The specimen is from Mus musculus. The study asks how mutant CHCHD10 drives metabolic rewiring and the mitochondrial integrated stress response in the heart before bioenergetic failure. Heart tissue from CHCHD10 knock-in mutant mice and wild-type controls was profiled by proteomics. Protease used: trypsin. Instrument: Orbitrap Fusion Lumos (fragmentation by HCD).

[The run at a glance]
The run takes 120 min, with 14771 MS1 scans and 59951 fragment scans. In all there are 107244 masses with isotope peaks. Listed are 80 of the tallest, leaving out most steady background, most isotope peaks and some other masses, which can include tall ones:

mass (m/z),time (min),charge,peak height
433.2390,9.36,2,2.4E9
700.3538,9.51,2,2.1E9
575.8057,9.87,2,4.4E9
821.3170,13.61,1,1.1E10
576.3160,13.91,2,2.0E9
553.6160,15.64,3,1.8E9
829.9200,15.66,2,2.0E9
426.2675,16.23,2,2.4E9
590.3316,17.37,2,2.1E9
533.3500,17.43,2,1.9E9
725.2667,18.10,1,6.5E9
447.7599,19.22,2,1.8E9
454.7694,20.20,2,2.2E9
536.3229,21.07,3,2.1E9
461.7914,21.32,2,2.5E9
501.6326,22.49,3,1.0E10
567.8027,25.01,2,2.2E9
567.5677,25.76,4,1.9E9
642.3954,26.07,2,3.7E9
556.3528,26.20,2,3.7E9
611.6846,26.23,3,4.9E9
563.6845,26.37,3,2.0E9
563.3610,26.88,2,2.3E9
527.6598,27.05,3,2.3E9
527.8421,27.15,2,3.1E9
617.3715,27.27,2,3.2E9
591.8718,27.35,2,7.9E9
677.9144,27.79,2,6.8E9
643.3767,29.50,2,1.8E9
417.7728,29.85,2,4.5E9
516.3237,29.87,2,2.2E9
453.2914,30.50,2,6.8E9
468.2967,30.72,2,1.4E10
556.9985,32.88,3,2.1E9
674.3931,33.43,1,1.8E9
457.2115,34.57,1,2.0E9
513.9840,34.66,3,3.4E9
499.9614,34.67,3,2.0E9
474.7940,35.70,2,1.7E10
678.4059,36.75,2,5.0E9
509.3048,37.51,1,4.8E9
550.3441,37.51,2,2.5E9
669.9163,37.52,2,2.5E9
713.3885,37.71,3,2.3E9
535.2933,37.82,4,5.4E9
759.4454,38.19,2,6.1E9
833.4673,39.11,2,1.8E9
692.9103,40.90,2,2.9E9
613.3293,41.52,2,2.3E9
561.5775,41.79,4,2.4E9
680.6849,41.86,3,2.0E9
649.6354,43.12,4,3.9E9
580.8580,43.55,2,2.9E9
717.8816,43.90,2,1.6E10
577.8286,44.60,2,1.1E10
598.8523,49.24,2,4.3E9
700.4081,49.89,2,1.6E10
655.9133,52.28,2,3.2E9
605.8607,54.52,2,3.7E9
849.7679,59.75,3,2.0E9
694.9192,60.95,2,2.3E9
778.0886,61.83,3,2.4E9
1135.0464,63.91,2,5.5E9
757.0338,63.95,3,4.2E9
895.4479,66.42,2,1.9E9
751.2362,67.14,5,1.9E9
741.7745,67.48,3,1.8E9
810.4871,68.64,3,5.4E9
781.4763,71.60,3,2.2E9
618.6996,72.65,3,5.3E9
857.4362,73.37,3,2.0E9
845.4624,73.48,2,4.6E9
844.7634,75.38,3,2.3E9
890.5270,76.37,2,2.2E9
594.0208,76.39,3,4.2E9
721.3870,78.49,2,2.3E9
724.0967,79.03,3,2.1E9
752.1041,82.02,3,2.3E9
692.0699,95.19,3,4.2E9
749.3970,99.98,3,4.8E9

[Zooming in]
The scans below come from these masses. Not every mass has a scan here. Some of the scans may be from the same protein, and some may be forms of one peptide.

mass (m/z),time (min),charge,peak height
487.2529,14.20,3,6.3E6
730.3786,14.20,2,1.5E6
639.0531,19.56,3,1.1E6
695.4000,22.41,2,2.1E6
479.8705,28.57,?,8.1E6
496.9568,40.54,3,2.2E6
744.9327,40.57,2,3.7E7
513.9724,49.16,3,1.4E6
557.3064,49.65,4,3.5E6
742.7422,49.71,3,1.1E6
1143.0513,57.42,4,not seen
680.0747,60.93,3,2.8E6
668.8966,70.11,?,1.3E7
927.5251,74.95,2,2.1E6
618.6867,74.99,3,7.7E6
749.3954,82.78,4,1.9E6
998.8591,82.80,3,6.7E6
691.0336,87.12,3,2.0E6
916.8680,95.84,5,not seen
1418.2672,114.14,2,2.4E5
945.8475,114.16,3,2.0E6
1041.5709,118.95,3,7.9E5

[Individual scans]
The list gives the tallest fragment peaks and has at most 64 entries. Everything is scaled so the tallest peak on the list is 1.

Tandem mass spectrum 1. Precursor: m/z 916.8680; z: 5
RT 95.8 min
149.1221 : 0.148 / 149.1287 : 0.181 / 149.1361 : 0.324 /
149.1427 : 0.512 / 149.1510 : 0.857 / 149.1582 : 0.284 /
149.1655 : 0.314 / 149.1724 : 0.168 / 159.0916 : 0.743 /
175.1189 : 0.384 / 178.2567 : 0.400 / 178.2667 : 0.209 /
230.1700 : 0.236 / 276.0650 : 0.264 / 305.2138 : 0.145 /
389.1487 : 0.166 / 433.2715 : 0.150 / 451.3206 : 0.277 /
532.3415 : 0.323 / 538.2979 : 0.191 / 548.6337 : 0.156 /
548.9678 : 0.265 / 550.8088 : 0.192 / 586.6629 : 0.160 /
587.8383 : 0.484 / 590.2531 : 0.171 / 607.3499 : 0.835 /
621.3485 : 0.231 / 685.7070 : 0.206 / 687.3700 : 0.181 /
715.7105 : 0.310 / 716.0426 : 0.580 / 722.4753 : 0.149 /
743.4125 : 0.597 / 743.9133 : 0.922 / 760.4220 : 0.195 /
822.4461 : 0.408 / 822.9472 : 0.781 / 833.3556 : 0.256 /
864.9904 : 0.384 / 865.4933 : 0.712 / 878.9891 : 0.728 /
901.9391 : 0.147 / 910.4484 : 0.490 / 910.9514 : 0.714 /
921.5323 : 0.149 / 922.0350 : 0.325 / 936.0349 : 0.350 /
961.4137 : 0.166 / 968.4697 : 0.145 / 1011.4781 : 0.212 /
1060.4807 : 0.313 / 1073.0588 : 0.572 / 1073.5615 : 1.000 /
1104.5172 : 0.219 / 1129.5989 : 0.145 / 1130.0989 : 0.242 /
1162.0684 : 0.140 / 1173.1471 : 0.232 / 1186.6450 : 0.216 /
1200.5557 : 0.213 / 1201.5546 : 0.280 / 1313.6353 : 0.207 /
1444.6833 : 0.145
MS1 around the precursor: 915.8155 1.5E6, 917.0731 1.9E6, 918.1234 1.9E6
Peaks accounted for: 175.1189 = y1 +R, 590.2531 = y5, 833.3556 = y7 +GW, 961.4137 = y8 +Q, 1060.4807 = y9 +V, 910.4484 = y13(2+), 1011.4781 = y15(2+) +SD, 1104.5172 = y16(2+) +W, 587.8383 = b7(2+), 743.4125 = b10(2+) +VPD, 822.4461 = b12(2+) +TG, 548.6337 = b12(3+), 878.9891 = b13(2+) +L, 1073.0588 = b16(2+) +LC[Carbamidomethyl]D, 715.7105 = b16(3+), 1129.5989 = b17(2+) +L, 901.9391 = y13-NH3(2+), 389.1487 = int. LC[Carbamidomethyl]D, 159.0916 = imm. W, 305.2138 = tag ion, 548.9678 = b12(3+) iso1, 716.0426 = b16(3+) iso1, 743.9133 = b10(2+) iso1, 822.9472 = b12(2+) iso1, 910.9514 = y13(2+) iso1, 1073.5615 = b16(2+) iso1, 1130.0989 = b17(2+) iso1
Peptide: [TMTpro]-RIMRPTDVPDTGLLC[Carbamidomethyl]DLLWSDPDK[TMTpro]DVQGWGENDR at M+2 - 90%
From: Serine/threonine-protein phosphatase PP1-beta catalytic subunit (Ppp1cb, P62141)

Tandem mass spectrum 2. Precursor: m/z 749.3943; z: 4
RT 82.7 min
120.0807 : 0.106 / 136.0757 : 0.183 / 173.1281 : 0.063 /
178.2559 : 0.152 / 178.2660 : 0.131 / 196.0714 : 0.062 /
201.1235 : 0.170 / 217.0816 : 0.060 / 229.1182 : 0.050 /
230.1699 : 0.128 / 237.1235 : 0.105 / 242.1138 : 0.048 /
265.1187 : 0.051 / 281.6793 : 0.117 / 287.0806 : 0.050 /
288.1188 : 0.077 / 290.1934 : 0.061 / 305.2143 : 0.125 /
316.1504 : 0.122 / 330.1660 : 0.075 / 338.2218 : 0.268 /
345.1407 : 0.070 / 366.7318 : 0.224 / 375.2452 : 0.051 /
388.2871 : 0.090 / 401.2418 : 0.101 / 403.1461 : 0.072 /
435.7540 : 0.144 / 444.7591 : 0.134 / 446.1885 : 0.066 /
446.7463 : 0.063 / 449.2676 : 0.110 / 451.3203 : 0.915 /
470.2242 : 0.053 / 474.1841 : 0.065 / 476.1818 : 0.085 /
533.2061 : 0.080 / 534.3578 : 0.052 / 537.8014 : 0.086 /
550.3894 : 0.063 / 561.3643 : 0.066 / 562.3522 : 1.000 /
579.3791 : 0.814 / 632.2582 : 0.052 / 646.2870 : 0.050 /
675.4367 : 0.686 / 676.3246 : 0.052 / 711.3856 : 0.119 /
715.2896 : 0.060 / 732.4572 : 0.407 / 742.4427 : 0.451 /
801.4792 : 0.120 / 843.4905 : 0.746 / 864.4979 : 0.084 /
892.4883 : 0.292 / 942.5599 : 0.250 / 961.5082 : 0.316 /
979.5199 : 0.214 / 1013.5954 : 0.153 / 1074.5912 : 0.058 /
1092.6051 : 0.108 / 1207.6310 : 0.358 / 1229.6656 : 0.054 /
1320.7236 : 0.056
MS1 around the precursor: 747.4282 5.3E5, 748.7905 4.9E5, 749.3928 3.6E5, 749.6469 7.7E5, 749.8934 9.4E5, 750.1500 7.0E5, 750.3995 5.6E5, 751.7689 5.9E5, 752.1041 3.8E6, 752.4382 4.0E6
Peaks accounted for: 451.3203 = y1 +K[TMTpro], 579.3791 = y2 +Q, 290.1934 = y2(2+), 742.4427 = y3 +Y, 843.4905 = y4 +T, 942.5599 = y5 +V, 1013.5954 = y6 +A, 1229.6656 = y8 +SE, 449.2676 = b2 +[TMTpro]-GS, 562.3522 = b3 +L, 675.4367 = b4 +L, 732.4572 = b5 +G, 892.4883 = b6 +C[Carbamidomethyl], 979.5199 = b7 +S, 1092.6051 = b8 +I, 1207.6310 = b9 +D, 1320.7236 = b10 +I, 561.3643 = y2-H2O, 281.6793 = y2-NH3(2+), 961.5082 = b7-H2O, 1074.5912 = b8-H2O, 534.3578 = a3, 864.4979 = a6, 173.1281 = int. SL-CO, 201.1235 = int. SL, 217.0816 = int. SE, 229.1182 = int. ID, 237.1235 = int. TY-CO, 265.1187 = int. TY, 288.1188 = int. SEA, 316.1504 = int. SID, 330.1660 = int. DIT, 345.1407 = int. SAAD, 403.1461 = int. ADSE, 476.1818 = int. C[Carbamidomethyl]SID, 136.0757 = imm. Y, 305.2143 = tag ion
Peptide: [TMTpro]-GSLLGC[Carbamidomethyl]SIDITSAADSEAVTYQK[TMTpro] - 99%
From: Calpain-2 catalytic subunit (Capn2, O08529)

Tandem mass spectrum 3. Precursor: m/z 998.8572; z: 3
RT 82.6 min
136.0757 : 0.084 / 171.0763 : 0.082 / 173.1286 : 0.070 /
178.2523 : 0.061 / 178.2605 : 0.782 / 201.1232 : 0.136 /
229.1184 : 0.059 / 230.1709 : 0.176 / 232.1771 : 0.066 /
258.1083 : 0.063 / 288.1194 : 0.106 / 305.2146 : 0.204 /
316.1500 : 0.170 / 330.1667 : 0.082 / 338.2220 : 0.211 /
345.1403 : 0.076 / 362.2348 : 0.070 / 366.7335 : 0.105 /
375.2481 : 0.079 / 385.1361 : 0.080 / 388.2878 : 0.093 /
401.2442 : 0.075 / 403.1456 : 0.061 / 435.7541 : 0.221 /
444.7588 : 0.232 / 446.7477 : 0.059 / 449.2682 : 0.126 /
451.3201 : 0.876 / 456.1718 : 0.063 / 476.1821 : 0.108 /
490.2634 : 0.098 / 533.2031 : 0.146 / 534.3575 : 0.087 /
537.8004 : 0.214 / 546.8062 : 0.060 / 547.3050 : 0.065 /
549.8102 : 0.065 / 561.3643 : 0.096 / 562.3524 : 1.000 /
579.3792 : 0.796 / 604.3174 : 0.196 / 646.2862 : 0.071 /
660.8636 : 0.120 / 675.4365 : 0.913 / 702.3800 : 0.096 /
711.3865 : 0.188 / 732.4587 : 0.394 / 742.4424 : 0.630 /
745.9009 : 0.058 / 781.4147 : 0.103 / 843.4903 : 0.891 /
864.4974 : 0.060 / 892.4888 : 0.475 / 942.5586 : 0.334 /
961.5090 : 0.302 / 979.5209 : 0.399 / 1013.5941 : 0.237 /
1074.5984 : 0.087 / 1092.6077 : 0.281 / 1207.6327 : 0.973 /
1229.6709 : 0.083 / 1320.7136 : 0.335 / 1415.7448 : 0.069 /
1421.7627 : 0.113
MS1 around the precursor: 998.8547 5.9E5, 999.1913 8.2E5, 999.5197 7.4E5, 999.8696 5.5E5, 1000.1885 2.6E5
Same neutral mass as scan 2, at another charge and at about the same time. Recurring here: that scan's b10, y1, y2, y3, y4, y5, y6 and y8.
Peaks accounted for: 451.3201 = y1 +K[TMTpro], 579.3792 = y2 +Q, 742.4424 = y3 +Y, 843.4903 = y4 +T, 942.5586 = y5 +V, 1013.5941 = y6 +A, 1229.6709 = y8 +SE, 1415.7448 = y10 +AD, 362.2348 = b1 +[TMTpro]-G, 449.2682 = b2 +S, 562.3524 = b3 +L, 675.4365 = b4 +L, 732.4587 = b5 +G, 892.4888 = b6 +C[Carbamidomethyl], 979.5209 = b7 +S, 1092.6077 = b8 +I, 1207.6327 = b9 +D, 1320.7136 = b10 +I, 1421.7627 = b11 +T, 561.3643 = y2-H2O, 961.5090 = b7-H2O, 1074.5984 = b8-H2O, 534.3575 = a3, 864.4974 = a6, 173.1286 = int. SL-CO, 201.1232 = int. SL, 229.1184 = int. ID, 258.1083 = int. AAD, 288.1194 = int. SEA, 316.1500 = int. SID, 330.1667 = int. DIT, 345.1403 = int. SAAD, 403.1456 = int. ADSE, 476.1821 = int. C[Carbamidomethyl]SID, 136.0757 = imm. Y, 305.2146 = tag ion
Peptide: [TMTpro]-GSLLGC[Carbamidomethyl]SIDITSAADSEAVTYQK[TMTpro] - 99%
From: Calpain-2 catalytic subunit (Capn2, O08529)

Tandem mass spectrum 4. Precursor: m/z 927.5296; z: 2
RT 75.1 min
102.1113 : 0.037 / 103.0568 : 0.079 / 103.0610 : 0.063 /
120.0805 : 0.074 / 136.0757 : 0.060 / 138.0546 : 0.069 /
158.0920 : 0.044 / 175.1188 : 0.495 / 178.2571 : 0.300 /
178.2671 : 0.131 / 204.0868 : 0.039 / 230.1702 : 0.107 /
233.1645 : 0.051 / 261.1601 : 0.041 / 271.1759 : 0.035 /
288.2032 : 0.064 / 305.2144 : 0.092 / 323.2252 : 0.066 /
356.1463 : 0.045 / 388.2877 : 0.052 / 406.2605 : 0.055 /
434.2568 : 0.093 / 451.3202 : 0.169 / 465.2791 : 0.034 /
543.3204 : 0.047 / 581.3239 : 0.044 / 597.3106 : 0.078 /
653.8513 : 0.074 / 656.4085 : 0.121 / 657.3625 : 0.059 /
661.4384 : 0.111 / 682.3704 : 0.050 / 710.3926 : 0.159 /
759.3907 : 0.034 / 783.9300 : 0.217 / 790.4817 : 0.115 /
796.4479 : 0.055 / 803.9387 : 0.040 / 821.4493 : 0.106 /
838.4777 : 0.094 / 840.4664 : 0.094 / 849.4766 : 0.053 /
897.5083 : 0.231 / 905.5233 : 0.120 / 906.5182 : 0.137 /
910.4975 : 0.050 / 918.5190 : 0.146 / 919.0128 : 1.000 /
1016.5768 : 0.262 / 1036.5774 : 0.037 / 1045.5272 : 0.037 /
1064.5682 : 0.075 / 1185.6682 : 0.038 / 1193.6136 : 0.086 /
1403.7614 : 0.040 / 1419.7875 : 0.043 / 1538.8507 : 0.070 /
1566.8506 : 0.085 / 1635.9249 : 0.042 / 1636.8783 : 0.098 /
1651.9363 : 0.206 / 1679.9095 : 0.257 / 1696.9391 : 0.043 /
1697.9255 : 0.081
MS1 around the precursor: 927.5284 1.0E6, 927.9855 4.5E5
Peaks accounted for: 175.1188 = y1 +R, 288.2032 = y2 +L, 661.4384 = y5 +IIF, 790.4817 = y6 +E, 1016.5768 = y8 +PE, 434.2568 = b1 +[TMTpro]-E, 581.3239 = b2 +F, 682.3704 = b3 +T, 838.4777 = b4 +R, 1064.5682 = b6 +PE, 1193.6136 = b7 +E, 597.3106 = b7(2+), 653.8513 = b8(2+) +I, 1419.7875 = b9 +I, 710.3926 = b9(2+), 1566.8506 = b10 +F, 783.9300 = b10(2+), 840.4664 = b11(2+) +L, 158.0920 = y1-NH3, 271.1759 = y2-NH3, 1403.7614 = y11-NH3, 821.4493 = b4-NH3, 406.2605 = a1, 1036.5774 = a6, 1538.8507 = a10, 918.5190 = parent-H2O(2+), 919.0128 = parent-NH3(2+), 233.1645 = int. IF-CO, 261.1601 = int. IF, 356.1463 = int. PEE, 120.0805 = imm. F, 305.2144 = tag ion
Peptide: [TMTpro]-EFTRPEEIIFLR - 99%
From: Fibulin-1 (Fbln1, Q08879)

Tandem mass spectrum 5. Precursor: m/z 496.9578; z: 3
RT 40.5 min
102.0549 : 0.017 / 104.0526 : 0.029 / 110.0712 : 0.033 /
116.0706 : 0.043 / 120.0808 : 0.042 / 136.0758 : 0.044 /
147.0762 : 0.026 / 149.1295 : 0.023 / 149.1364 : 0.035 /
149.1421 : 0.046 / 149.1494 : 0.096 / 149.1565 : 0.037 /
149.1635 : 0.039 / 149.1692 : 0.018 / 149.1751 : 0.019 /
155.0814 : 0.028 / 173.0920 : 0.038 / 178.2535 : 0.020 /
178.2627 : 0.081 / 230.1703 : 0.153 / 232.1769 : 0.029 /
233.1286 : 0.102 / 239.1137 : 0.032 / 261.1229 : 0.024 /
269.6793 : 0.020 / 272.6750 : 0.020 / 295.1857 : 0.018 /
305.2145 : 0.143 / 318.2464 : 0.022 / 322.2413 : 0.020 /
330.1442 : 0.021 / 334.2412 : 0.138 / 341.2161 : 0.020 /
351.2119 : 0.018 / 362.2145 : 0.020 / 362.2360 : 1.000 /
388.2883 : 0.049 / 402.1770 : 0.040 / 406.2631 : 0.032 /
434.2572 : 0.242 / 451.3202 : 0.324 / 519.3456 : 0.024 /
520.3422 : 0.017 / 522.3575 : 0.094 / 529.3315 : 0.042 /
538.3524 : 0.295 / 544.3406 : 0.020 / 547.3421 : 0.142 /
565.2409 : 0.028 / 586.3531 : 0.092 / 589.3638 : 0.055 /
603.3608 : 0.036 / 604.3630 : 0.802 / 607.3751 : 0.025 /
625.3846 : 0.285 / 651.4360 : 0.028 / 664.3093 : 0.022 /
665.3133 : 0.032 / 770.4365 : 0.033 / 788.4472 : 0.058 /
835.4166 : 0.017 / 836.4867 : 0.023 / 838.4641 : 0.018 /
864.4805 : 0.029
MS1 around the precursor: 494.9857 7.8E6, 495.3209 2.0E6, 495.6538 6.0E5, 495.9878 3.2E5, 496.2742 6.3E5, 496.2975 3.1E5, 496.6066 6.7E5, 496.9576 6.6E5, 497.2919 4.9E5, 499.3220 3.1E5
Peaks accounted for: 451.3202 = y1 +K[TMTpro], 538.3524 = y2 +S, 269.6793 = y2(2+), 625.3846 = y3 +S, 788.4472 = y4 +Y, 434.2572 = b1 +[TMTpro]-E, 547.3421 = b2 +L, 604.3630 = b3 +G, 864.4805 = b5 +PY, 520.3422 = y2-H2O, 607.3751 = y3-H2O, 770.4365 = y4-H2O, 529.3315 = b2-H2O, 586.3531 = b3-H2O, 406.2631 = a1, 519.3456 = a2, 836.4867 = a5, 155.0814 = int. GP, 233.1286 = int. PY-CO, 261.1229 = int. PY, 102.0549 = imm. E, 136.0758 = imm. Y, 305.2145 = tag ion
Peptide: [TMTpro]-ELGPYSSK[TMTpro] - 99%
From: Calpain-2 catalytic subunit (Capn2, O08529)

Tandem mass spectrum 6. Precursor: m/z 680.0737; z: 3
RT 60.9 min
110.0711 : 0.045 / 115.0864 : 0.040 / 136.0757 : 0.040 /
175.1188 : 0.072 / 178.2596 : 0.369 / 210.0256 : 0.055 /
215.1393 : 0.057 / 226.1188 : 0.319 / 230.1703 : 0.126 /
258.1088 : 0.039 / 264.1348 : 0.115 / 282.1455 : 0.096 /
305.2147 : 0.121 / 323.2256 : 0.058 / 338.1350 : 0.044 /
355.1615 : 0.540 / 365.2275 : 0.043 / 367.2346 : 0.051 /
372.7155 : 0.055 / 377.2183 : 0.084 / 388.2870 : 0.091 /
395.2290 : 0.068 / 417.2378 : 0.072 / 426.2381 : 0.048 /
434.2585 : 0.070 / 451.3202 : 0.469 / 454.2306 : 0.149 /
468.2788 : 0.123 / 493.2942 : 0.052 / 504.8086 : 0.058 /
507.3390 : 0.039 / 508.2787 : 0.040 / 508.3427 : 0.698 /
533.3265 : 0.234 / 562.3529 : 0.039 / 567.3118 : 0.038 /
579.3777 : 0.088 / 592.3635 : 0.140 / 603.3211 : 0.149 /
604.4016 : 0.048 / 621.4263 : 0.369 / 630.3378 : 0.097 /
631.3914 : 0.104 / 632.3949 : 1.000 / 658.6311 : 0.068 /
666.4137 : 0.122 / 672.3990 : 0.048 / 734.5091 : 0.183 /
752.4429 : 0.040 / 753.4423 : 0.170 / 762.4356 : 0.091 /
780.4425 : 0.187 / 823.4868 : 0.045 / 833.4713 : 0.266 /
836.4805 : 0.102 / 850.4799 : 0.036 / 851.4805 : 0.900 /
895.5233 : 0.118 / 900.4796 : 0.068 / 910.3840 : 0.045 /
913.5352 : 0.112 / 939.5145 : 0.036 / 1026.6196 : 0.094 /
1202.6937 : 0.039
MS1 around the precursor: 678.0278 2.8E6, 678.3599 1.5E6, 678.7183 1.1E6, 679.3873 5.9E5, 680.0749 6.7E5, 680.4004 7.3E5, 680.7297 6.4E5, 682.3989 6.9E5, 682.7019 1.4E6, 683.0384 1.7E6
Peaks accounted for: 451.3202 = y1 +K[TMTpro], 508.3427 = y2 +G, 621.4263 = y3 +I, 734.5091 = y4 +L, 493.2942 = b2 +[TMTpro]-ST, 592.3635 = b3 +V, 780.4425 = b5 +ST, 851.4805 = b6 +A, 604.4016 = y3-NH3, 762.4356 = b5-H2O, 833.4713 = b6-H2O, 752.4429 = a5, 823.4868 = a6, 355.1615 = int. PQE, 454.2306 = int. PQEV, 567.3118 = int. PQEVL, 305.2147 = tag ion
Peptide: [TMTpro]-STVSTAPQEVLIGK[TMTpro] - 99%
From: SRSF protein kinase 3 (Srpk3, Q9Z0G2)
Apparently also in the isolation window: [TMTpro]-EVVPPSIIM[Oxidation]SSQK[TMTpro]/3 at m/z 680.40, with 533.3265 = b2, 579.3777 = y2, 632.3949 = b3, 666.4137 = y3, 753.4423 = y4, 900.4796 = y5, 913.5352 = b6, 1026.6196 = b7

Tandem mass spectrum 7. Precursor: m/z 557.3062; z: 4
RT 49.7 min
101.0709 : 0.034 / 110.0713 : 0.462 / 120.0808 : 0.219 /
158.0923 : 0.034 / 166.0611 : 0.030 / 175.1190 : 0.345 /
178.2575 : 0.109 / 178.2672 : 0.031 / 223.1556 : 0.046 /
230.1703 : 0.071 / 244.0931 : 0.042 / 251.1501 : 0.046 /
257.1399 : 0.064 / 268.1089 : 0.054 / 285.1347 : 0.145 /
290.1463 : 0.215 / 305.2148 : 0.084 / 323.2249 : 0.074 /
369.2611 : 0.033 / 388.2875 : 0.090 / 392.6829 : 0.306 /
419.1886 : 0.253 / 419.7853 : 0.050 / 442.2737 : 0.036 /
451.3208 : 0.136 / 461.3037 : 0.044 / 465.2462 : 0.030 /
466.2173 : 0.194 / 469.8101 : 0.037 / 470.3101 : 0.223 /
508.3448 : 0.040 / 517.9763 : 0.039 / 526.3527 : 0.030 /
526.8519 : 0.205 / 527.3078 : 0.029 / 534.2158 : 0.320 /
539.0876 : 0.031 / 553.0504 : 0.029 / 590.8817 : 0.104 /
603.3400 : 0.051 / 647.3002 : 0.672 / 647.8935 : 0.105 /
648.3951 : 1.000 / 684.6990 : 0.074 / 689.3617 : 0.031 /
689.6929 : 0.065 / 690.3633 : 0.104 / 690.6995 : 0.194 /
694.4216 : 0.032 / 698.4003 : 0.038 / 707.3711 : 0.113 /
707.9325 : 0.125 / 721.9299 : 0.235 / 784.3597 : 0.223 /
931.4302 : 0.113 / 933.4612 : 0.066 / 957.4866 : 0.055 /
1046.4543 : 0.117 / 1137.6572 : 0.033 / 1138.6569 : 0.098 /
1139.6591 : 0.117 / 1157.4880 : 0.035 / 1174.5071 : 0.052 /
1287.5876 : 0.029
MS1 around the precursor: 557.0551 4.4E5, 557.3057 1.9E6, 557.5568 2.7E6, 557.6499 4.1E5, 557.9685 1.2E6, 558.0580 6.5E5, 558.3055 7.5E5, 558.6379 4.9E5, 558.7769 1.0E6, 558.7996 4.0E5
Peaks accounted for: 175.1190 = y1 +R, 290.1463 = y2 +D, 419.1886 = y3 +E, 534.2158 = y4 +D, 647.3002 = y5 +L, 784.3597 = y6 +H, 392.6829 = y6(2+), 931.4302 = y7 +F, 466.2173 = y7(2+), 1046.4543 = y8 +D, 1174.5071 = y9 +Q, 1287.5876 = y10 +L, 369.2611 = b1(2+) +[TMTpro]-K[TMTpro], 419.7853 = b2(2+) +T, 470.3101 = b3(2+) +T, 526.8519 = b4(2+) +L, 590.8817 = b5(2+) +Q, 648.3951 = b6(2+) +D, 721.9299 = b7(2+) +F, 527.3078 = b8(3+) +H, 603.3400 = b10(3+) +LD, 684.6990 = b12(3+) +ED, 158.0923 = y1-NH3, 1157.4880 = y9-NH3, 461.3037 = b3-H2O(2+), 553.0504 = parent-NH3(4+), 223.1556 = int. HL-CO, 244.0931 = int. QD, 251.1501 = int. HL, 257.1399 = int. FH-CO, 285.1347 = int. FH, 101.0709 = imm. Q, 110.0713 = imm. H, 120.0808 = imm. F, 305.2148 = tag ion
Peptide: [TMTpro]-K[TMTpro]TTLQDFHLDEDR - 99%
From: Pigment epithelium-derived factor (Serpinf1, P97298)

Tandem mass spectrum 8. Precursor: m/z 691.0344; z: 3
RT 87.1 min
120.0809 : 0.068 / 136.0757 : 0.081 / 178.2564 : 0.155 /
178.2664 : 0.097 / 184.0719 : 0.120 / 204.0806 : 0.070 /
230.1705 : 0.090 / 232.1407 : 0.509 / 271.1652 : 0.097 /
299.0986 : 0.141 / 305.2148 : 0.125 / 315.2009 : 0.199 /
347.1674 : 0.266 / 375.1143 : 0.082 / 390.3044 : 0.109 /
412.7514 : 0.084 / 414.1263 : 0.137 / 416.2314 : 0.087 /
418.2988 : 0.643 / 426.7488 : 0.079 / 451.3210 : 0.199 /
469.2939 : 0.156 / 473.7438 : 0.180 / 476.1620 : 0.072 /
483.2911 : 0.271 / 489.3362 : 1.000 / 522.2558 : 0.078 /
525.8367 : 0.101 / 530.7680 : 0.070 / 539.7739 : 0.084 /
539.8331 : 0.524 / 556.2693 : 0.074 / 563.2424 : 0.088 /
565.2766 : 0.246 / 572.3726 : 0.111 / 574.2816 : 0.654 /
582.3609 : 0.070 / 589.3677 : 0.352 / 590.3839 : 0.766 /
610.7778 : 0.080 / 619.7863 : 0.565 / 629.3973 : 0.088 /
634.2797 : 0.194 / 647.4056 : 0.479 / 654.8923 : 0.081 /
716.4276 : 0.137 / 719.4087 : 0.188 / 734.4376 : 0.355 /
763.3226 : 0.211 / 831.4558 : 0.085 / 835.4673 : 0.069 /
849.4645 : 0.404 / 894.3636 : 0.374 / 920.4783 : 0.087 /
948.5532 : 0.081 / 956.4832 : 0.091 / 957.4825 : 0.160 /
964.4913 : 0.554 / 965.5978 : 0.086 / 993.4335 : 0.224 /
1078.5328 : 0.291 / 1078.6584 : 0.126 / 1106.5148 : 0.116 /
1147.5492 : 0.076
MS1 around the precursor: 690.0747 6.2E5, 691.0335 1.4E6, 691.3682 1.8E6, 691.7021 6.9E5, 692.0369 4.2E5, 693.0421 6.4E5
Peaks accounted for: 232.1407 = y2 +GR, 347.1674 = y3 +D, 563.2424 = y5 +TD, 634.2797 = y6 +A, 763.3226 = y7 +E, 894.3636 = y8 +M, 993.4335 = y9 +V, 1106.5148 = y10 +L, 426.7488 = b4(2+), 483.2911 = b5(2+) +L, 1078.6584 = b6 +L, 539.8331 = b6(2+), 589.3677 = b7(2+) +V, 654.8923 = b8(2+) +M, 719.4087 = b9(2+) +E, 920.4783 = b13(2+), 835.4673 = b4-NH3, 948.5532 = b5-NH3, 136.0757 = imm. Y, 305.2148 = tag ion
Peptide: [TMTpro]-RDYLLLVMEATDDGR - 99%
From: Adipocyte plasma membrane-associated protein (Apmap, Q9D7N9)

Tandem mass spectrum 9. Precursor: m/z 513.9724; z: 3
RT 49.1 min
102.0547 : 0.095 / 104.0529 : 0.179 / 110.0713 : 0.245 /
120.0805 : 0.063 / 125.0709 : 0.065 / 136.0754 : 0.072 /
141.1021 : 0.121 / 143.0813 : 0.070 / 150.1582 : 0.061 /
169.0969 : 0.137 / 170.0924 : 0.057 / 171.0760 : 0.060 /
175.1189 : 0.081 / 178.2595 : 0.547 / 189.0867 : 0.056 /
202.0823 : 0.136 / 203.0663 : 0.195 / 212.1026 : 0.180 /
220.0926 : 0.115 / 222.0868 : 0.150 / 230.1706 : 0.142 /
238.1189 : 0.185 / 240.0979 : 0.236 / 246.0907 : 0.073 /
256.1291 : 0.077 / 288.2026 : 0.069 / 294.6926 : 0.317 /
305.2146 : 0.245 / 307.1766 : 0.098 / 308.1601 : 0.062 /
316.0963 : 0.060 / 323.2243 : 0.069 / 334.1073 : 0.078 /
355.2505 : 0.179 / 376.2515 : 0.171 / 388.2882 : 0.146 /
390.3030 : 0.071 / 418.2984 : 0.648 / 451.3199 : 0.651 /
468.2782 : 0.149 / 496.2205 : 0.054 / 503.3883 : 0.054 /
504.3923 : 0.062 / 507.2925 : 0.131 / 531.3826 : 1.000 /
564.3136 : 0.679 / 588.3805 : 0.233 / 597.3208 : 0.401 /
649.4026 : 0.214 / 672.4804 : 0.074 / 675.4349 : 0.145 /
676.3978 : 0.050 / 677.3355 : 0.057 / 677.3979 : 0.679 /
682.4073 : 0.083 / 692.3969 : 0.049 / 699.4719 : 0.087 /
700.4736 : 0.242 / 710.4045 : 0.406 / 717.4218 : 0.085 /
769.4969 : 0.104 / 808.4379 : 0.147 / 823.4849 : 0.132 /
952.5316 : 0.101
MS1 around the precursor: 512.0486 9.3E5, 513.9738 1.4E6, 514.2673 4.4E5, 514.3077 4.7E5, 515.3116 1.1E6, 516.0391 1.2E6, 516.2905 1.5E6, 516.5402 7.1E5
Peaks accounted for: 451.3199 = y1 +K[TMTpro], 588.3805 = y2 +H, 294.6926 = y2(2+), 717.4218 = y3 +E, 468.2782 = b1 +[TMTpro]-Y, 597.3208 = b2 +E, 710.4045 = b3 +L, 823.4849 = b4 +L, 952.5316 = b5 +E, 692.3969 = b3-H2O, 682.4073 = a3, 102.0547 = imm. E, 110.0713 = imm. H, 136.0754 = imm. Y, 305.2146 = tag ion
Peptide: [TMTpro]-YELLEHK[TMTpro] - 99%
From: Tyrosine-protein kinase BAZ1B (Baz1b, Q9Z277)

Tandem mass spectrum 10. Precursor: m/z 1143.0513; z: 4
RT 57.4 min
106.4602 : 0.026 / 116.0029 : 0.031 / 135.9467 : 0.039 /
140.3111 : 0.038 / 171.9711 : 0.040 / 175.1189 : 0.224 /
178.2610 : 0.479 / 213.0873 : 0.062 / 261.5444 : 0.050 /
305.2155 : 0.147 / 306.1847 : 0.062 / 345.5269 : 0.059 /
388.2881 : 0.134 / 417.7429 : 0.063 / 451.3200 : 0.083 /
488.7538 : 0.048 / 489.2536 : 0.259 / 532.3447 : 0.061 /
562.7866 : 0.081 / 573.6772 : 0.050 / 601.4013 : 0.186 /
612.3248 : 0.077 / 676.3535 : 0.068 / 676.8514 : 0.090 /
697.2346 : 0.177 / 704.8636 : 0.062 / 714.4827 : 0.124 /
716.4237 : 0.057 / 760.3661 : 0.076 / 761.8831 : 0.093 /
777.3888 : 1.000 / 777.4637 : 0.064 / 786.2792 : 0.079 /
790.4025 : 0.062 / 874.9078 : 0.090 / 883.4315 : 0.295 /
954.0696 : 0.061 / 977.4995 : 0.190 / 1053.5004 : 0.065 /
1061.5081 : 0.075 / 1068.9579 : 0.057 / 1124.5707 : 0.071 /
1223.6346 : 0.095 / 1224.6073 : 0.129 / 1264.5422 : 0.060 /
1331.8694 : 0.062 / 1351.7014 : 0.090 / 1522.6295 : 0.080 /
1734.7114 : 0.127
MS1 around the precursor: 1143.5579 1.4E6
Peaks accounted for: 175.1189 = y1 +R, 777.3888 = y6, 1264.5422 = y10, 1522.6295 = y12 +EE, 1734.7114 = y14 +PD, 1224.6073 = y18(2+), 532.3447 = b2 +[TMTpro]-AR, 977.4995 = b6, 489.2536 = b6(2+), 1124.5707 = b7 +F, 562.7866 = b7(2+), 1223.6346 = b8 +V, 612.3248 = b8(2+), 1351.7014 = b9 +Q, 676.3535 = b9(2+), 704.8636 = b10(2+) +G, 761.8831 = b11(2+) +N, 790.4025 = b12(2+) +G, 883.4315 = b14(2+) +AD, 1061.5081 = b17(2+) +LQD, 760.3661 = y6-NH3, 874.9078 = b14-NH3(2+), 213.0873 = int. DP, 601.4013 = int. PAK[TMTpro], 714.4827 = int. PAK[TMTpro]I, 716.4237 = int. DPAK[TMTpro], 305.2155 = tag ion, 676.8514 = b9(2+) iso1
Peptide: [TMTpro]-ARENSDFVQGNGADLQDPAK[TMTpro]IPDEEDQEDPYLNDR - 90%
From: Fibulin-1 (Fbln1, Q08879)

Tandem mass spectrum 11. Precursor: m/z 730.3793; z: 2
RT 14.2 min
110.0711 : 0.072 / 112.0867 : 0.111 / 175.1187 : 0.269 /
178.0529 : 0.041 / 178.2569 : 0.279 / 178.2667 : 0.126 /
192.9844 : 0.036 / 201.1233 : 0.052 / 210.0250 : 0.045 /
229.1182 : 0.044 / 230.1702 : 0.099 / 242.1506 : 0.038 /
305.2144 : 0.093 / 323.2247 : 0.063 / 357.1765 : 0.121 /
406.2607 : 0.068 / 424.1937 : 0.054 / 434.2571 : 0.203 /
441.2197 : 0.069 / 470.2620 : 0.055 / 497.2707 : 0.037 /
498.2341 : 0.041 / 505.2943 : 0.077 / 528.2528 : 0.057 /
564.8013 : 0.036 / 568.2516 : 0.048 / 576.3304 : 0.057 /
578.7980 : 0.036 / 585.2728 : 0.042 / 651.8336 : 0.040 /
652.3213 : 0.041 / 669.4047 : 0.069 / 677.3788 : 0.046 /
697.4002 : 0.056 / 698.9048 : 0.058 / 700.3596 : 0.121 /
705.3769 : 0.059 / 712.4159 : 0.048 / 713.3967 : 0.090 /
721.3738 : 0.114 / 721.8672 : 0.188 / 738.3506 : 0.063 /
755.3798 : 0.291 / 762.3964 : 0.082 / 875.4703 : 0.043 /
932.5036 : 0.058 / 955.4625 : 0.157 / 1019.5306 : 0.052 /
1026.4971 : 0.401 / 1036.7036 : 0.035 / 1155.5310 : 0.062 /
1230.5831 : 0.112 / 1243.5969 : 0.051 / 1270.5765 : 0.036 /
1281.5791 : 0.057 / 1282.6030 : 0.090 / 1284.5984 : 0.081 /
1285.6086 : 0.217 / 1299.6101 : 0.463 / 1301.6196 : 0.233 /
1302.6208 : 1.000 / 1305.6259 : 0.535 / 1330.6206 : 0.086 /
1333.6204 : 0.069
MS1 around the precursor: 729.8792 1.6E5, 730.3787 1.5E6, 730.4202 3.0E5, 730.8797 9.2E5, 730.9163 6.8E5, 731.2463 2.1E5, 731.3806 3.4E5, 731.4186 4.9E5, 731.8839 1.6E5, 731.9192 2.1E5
Peaks accounted for: 175.1187 = y1 +R, 441.2197 = y3 +HE, 528.2528 = y4 +S, 585.2728 = y5 +G, 755.3798 = y7 +GL, 955.4625 = y9 +AE, 1026.4971 = y10 +A, 434.2571 = b1 +[TMTpro]-E, 505.2943 = b2 +A, 576.3304 = b3 +A, 705.3769 = b4 +E, 762.3964 = b5 +G, 875.4703 = b6 +L, 932.5036 = b7 +G, 1019.5306 = b8 +S, 578.7980 = b9(2+) +H, 424.1937 = y3-NH3, 568.2516 = y5-NH3, 738.3506 = y7-NH3, 406.2607 = a1, 677.3788 = a4, 721.3738 = parent-H2O(2+), 721.8672 = parent-NH3(2+), 357.1765 = int. EGLG, 110.0711 = imm. H, 112.0867 = imm. R-NH3, 305.2144 = tag ion
Peptide: [TMTpro]-EAAEGLGSHER - 99%
From: Calpain-2 catalytic subunit (Capn2, O08529)

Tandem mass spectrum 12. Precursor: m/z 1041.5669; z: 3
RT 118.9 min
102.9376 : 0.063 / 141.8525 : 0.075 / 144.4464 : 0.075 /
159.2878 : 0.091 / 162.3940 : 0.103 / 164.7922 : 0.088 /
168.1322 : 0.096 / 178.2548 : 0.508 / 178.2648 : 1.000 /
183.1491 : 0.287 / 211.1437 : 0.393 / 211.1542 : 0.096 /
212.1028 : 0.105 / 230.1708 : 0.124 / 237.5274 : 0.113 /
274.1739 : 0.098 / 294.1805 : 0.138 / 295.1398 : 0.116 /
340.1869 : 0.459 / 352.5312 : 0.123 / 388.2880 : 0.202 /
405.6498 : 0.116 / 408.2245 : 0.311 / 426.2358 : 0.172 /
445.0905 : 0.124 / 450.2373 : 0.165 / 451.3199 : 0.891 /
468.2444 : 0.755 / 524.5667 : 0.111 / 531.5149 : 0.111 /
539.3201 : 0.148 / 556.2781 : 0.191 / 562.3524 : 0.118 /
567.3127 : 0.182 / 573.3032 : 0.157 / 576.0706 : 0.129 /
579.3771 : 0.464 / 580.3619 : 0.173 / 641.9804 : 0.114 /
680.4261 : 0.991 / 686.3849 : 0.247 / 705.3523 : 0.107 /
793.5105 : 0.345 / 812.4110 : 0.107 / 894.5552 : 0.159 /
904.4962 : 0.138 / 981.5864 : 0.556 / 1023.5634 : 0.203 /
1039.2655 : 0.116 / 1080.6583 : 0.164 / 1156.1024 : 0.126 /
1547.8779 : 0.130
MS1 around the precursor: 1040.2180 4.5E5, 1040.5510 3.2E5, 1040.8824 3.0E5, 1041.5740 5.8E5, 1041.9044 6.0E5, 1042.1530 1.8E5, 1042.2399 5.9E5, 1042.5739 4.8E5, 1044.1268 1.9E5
Peaks accounted for: 451.3199 = y1 +K[TMTpro], 579.3771 = y2 +Q, 680.4261 = y3 +T, 793.5105 = y4 +L, 894.5552 = y5 +T, 981.5864 = y6 +S, 1080.6583 = y7 +V, 1547.8779 = y11, 212.1028 = b2 +NP, 426.2358 = b4 +TL, 573.3032 = b5 +F, 686.3849 = b6 +I, 904.4962 = b8 +FA, 562.3524 = y2-NH3, 295.1398 = b3-H2O, 408.2245 = b4-H2O, 556.2781 = b5-NH3, 183.1491 = int. IP-CO, 211.1437 = int. IP, 340.1869 = int. PLE, 468.2444 = int. PLEQ, 567.3127 = int. PLEQV
Peptide: NPTLFIFAENDTVIPLEQVSTLTQK[TMTpro] - 99%
From: Carboxymethylenebutenolidase homolog (Cmbl, Q8R1G2)

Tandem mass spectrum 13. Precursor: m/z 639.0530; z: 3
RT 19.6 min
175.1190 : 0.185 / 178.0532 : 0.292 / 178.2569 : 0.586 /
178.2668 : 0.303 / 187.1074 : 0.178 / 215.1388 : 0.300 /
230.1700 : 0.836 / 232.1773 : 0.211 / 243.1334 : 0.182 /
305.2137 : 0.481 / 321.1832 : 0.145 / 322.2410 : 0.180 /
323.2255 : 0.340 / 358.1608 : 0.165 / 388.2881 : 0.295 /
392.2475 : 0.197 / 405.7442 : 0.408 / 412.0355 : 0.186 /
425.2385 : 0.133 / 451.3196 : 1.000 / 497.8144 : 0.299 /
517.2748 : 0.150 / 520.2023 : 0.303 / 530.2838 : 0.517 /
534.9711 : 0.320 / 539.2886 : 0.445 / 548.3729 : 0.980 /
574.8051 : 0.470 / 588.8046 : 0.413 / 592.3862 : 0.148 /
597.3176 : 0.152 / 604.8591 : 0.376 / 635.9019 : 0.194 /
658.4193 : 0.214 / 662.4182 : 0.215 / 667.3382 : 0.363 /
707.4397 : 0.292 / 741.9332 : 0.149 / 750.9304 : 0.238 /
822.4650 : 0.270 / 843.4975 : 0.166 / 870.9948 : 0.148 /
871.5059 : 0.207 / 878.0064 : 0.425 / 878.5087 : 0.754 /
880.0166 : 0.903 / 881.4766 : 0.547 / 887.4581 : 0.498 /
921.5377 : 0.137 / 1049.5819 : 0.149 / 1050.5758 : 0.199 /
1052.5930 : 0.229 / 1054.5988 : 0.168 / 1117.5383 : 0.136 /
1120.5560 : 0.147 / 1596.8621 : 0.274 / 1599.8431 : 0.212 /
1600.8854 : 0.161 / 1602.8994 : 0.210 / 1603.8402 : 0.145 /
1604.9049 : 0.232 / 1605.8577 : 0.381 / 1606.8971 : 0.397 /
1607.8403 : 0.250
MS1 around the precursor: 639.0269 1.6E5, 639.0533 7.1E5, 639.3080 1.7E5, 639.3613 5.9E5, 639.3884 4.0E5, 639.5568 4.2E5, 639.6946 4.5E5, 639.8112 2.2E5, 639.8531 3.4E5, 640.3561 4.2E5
Peaks accounted for: 451.3196 = y1 +K[TMTpro], 707.4397 = y3 +QQ, 822.4650 = y4 +D, 921.5377 = y5 +V, 1050.5758 = y6 +E, 741.9332 = y7(2+) +K[TMTpro], 497.8144 = b3(2+) +[TMTpro]-QK[TMTpro]E, 604.8591 = b5(2+) +VD, 517.2748 = y6-NH3(2+), 305.2137 = tag ion
Peptide: [TMTpro]-QK[TMTpro]EVDQQK[TMTpro] - 90%
From: DNA-directed RNA polymerase, mitochondrial (Polrmt, Q8BKF1)

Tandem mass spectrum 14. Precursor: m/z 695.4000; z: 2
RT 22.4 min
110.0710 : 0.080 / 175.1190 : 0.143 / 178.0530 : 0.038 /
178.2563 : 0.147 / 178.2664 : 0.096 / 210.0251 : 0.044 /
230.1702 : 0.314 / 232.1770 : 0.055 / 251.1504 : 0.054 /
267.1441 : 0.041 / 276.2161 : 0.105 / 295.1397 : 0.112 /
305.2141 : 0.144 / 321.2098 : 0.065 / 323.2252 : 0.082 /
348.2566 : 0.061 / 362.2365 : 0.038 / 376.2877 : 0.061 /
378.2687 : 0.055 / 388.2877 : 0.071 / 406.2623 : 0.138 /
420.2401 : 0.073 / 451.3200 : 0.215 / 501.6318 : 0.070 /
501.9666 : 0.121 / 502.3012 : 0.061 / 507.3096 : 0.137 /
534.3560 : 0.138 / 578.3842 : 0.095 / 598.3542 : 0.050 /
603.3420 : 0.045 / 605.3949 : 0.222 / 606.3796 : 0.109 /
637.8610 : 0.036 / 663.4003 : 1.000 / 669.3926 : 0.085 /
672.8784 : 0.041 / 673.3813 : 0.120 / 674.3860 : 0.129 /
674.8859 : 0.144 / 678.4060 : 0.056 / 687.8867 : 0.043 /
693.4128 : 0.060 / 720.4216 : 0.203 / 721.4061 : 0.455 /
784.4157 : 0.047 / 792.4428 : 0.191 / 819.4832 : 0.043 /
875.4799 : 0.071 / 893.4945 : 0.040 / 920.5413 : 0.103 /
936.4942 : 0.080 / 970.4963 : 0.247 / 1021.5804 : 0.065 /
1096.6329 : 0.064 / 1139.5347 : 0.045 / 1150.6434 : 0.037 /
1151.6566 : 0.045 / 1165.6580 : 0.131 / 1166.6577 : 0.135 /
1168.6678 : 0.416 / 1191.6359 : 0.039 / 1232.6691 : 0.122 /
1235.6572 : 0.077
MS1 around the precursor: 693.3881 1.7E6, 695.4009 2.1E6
Peaks accounted for: 451.3200 = y1 +K[TMTpro], 598.3542 = y2 +M[Oxidation], 669.3926 = y3 +A, 784.4157 = y4 +D, 406.2623 = b1 +[TMTpro]-T, 507.3096 = b2 +T, 606.3796 = b3 +V, 721.4061 = b4 +D, 792.4428 = b5 +A, 534.3560 = y2-CH4SO, 605.3949 = y3-CH4SO, 720.4216 = y4-CH4SO, 920.5413 = y6-CH4SO, 875.4799 = b6-CH4SO, 378.2687 = a1, 578.3842 = a3, 693.4128 = a4, 663.4003 = parent-CH4SO(2+), 305.2141 = tag ion
Peptide: [TMTpro]-TTVDAM[Oxidation]K[TMTpro] - 99%
From: Charged multivesicular body protein 5 (Chmp5, Q9D7S9)

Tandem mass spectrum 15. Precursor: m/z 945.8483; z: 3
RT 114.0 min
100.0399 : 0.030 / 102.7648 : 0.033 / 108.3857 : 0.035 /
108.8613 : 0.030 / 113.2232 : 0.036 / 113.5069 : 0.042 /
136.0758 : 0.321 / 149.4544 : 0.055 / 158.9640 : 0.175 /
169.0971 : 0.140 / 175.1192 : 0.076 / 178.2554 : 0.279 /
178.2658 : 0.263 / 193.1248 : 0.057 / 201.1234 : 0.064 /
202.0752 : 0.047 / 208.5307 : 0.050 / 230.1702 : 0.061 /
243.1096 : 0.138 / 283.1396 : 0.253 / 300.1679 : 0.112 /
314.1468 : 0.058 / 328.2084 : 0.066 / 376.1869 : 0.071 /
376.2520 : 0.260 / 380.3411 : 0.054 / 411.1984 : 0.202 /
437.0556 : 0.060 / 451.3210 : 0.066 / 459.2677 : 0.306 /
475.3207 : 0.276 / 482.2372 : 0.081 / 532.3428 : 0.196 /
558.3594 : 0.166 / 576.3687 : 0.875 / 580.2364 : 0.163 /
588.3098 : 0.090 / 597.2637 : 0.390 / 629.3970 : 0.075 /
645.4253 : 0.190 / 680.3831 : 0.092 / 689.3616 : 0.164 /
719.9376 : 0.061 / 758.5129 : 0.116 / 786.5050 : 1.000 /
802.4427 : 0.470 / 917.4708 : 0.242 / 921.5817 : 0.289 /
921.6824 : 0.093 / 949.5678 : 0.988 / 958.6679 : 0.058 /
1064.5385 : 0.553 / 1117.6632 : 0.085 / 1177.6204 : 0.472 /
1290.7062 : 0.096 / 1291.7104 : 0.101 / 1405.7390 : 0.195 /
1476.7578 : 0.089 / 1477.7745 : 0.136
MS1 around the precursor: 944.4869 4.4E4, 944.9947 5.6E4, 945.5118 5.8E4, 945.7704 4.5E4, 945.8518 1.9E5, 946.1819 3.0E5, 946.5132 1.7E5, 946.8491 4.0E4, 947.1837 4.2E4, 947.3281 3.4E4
Peaks accounted for: 175.1192 = y1 +R, 459.2677 = y4 +GNL, 588.3098 = y5 +E, 689.3616 = y6 +T, 802.4427 = y7 +I, 917.4708 = y8 +D, 1064.5385 = y9 +F, 1177.6204 = y10 +I, 1290.7062 = y11 +I, 1405.7390 = y12 +D, 376.2520 = b1 +[TMTpro]-A, 475.3207 = b2 +V, 576.3687 = b3 +T, 786.5050 = b5 +PL, 949.5678 = b6 +Y, 1117.6632 = b8 +PA, 558.3594 = b3-H2O, 758.5129 = a5, 169.0971 = int. PA, 201.1234 = int. VT, 243.1096 = int. NQ, 283.1396 = int. PAN, 314.1468 = int. ANQ, 376.1869 = int. IFD, 411.1984 = int. PANQ, 482.2372 = int. PANQA, 597.2637 = int. PANQAD, 136.0758 = imm. Y, 1291.7104 = y11 iso1
Peptide: [TMTpro]-AVTPLYPANQADIIFDITEGNLR - 99%
From: Fibulin-1 (Fbln1, Q08879)

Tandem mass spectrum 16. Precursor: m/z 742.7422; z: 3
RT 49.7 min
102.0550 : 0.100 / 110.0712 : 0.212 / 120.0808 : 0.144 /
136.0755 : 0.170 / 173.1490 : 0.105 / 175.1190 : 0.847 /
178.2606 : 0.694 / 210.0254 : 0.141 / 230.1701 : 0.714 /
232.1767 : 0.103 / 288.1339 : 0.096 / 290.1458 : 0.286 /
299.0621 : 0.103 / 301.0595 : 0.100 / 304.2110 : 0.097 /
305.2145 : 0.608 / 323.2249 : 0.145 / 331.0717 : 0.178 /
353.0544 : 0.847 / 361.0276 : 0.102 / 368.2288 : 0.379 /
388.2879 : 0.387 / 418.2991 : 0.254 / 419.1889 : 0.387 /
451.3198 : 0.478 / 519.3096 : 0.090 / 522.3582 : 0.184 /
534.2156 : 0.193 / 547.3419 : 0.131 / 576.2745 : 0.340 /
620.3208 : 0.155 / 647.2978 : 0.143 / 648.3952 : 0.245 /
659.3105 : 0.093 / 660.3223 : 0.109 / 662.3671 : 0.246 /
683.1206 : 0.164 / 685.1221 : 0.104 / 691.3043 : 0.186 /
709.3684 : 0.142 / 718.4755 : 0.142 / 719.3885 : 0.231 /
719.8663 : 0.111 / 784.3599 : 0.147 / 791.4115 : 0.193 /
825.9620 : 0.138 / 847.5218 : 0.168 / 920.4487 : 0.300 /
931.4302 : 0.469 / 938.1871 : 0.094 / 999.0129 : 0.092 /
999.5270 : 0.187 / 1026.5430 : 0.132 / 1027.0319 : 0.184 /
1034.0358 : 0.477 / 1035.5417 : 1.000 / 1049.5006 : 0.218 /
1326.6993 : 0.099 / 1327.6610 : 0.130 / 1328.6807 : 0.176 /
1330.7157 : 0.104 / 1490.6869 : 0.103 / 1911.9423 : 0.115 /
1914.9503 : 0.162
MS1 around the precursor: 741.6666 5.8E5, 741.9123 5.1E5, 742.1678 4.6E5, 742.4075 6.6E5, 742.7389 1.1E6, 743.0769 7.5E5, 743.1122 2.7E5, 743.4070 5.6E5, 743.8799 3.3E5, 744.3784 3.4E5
Same neutral mass as scan 7, in a different charge state and at about the same time. Shared peaks include scan 7's b6(2+), y1, y2, y3, y4, y5, y6 and y7.
Peaks accounted for: 175.1190 = y1 +R, 290.1458 = y2 +D, 419.1889 = y3 +E, 534.2156 = y4 +D, 647.2978 = y5 +L, 784.3599 = y6 +H, 931.4302 = y7 +F, 648.3952 = b6(2+), 1026.5430 = b12(2+), 102.0550 = imm. E, 110.0712 = imm. H, 120.0808 = imm. F, 305.2145 = tag ion
Peptide: [TMTpro]-K[TMTpro]TTLQDFHLDEDR - 99%
From: Pigment epithelium-derived factor (Serpinf1, P97298)

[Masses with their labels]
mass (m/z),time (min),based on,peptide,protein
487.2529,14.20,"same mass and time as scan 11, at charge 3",[TMTpro]-EAAEGLGSHER,Capn2
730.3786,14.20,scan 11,[TMTpro]-EAAEGLGSHER,Capn2
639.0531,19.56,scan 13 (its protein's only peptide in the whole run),[TMTpro]-QK[TMTpro]EVDQQK[TMTpro],Polrmt (rests on one peptide)
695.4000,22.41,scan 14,[TMTpro]-TTVDAM[Oxidation]K[TMTpro],Chmp5
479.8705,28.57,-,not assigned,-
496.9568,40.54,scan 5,[TMTpro]-ELGPYSSK[TMTpro],Capn2
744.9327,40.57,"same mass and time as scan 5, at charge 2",[TMTpro]-ELGPYSSK[TMTpro],Capn2
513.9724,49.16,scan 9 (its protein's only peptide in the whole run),[TMTpro]-YELLEHK[TMTpro],Baz1b (rests on one peptide)
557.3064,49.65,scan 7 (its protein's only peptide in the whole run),[TMTpro]-K[TMTpro]TTLQDFHLDEDR,Serpinf1 (rests on one peptide)
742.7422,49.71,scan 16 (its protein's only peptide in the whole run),[TMTpro]-K[TMTpro]TTLQDFHLDEDR,Serpinf1 (rests on one peptide)
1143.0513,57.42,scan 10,[TMTpro]-ARENSDFVQGNGADLQDPAK[TMTpro]IPDEEDQEDPYLNDR,Fbln1
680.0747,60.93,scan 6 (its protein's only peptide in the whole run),[TMTpro]-STVSTAPQEVLIGK[TMTpro],Srpk3 (rests on one peptide)
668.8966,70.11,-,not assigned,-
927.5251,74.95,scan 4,[TMTpro]-EFTRPEEIIFLR,Fbln1
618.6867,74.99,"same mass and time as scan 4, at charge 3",[TMTpro]-EFTRPEEIIFLR,Fbln1
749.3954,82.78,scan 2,[TMTpro]-GSLLGC[Carbamidomethyl]SIDITSAADSEAVTYQK[TMTpro],Capn2
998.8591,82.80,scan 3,[TMTpro]-GSLLGC[Carbamidomethyl]SIDITSAADSEAVTYQK[TMTpro],Capn2
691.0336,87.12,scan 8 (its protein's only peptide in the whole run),[TMTpro]-RDYLLLVMEATDDGR,Apmap (rests on one peptide)
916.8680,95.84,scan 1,[TMTpro]-RIMRPTDVPDTGLLC[Carbamidomethyl]DLLWSDPDK[TMTpro]DVQGWGENDR at M+2,Ppp1cb
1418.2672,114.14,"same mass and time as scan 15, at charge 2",[TMTpro]-AVTPLYPANQADIIFDITEGNLR,Fbln1
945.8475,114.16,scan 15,[TMTpro]-AVTPLYPANQADIIFDITEGNLR,Fbln1
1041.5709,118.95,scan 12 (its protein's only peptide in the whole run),NPTLFIFAENDTVIPLEQVSTLTQK[TMTpro],Cmbl (rests on one peptide)

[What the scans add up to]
- Scans 2, 3, 5 and 11: 3 peptides of Calpain-2 catalytic subunit (Capn2, O08529). These scans cover residues 13-23, 62-69 and 235-257 of its 700 residues.
- Scans 4, 10 and 15: 3 peptides of Fibulin-1 (Fbln1, Q08879). These scans cover residues 147-181 and 610-644 of its 705 residues.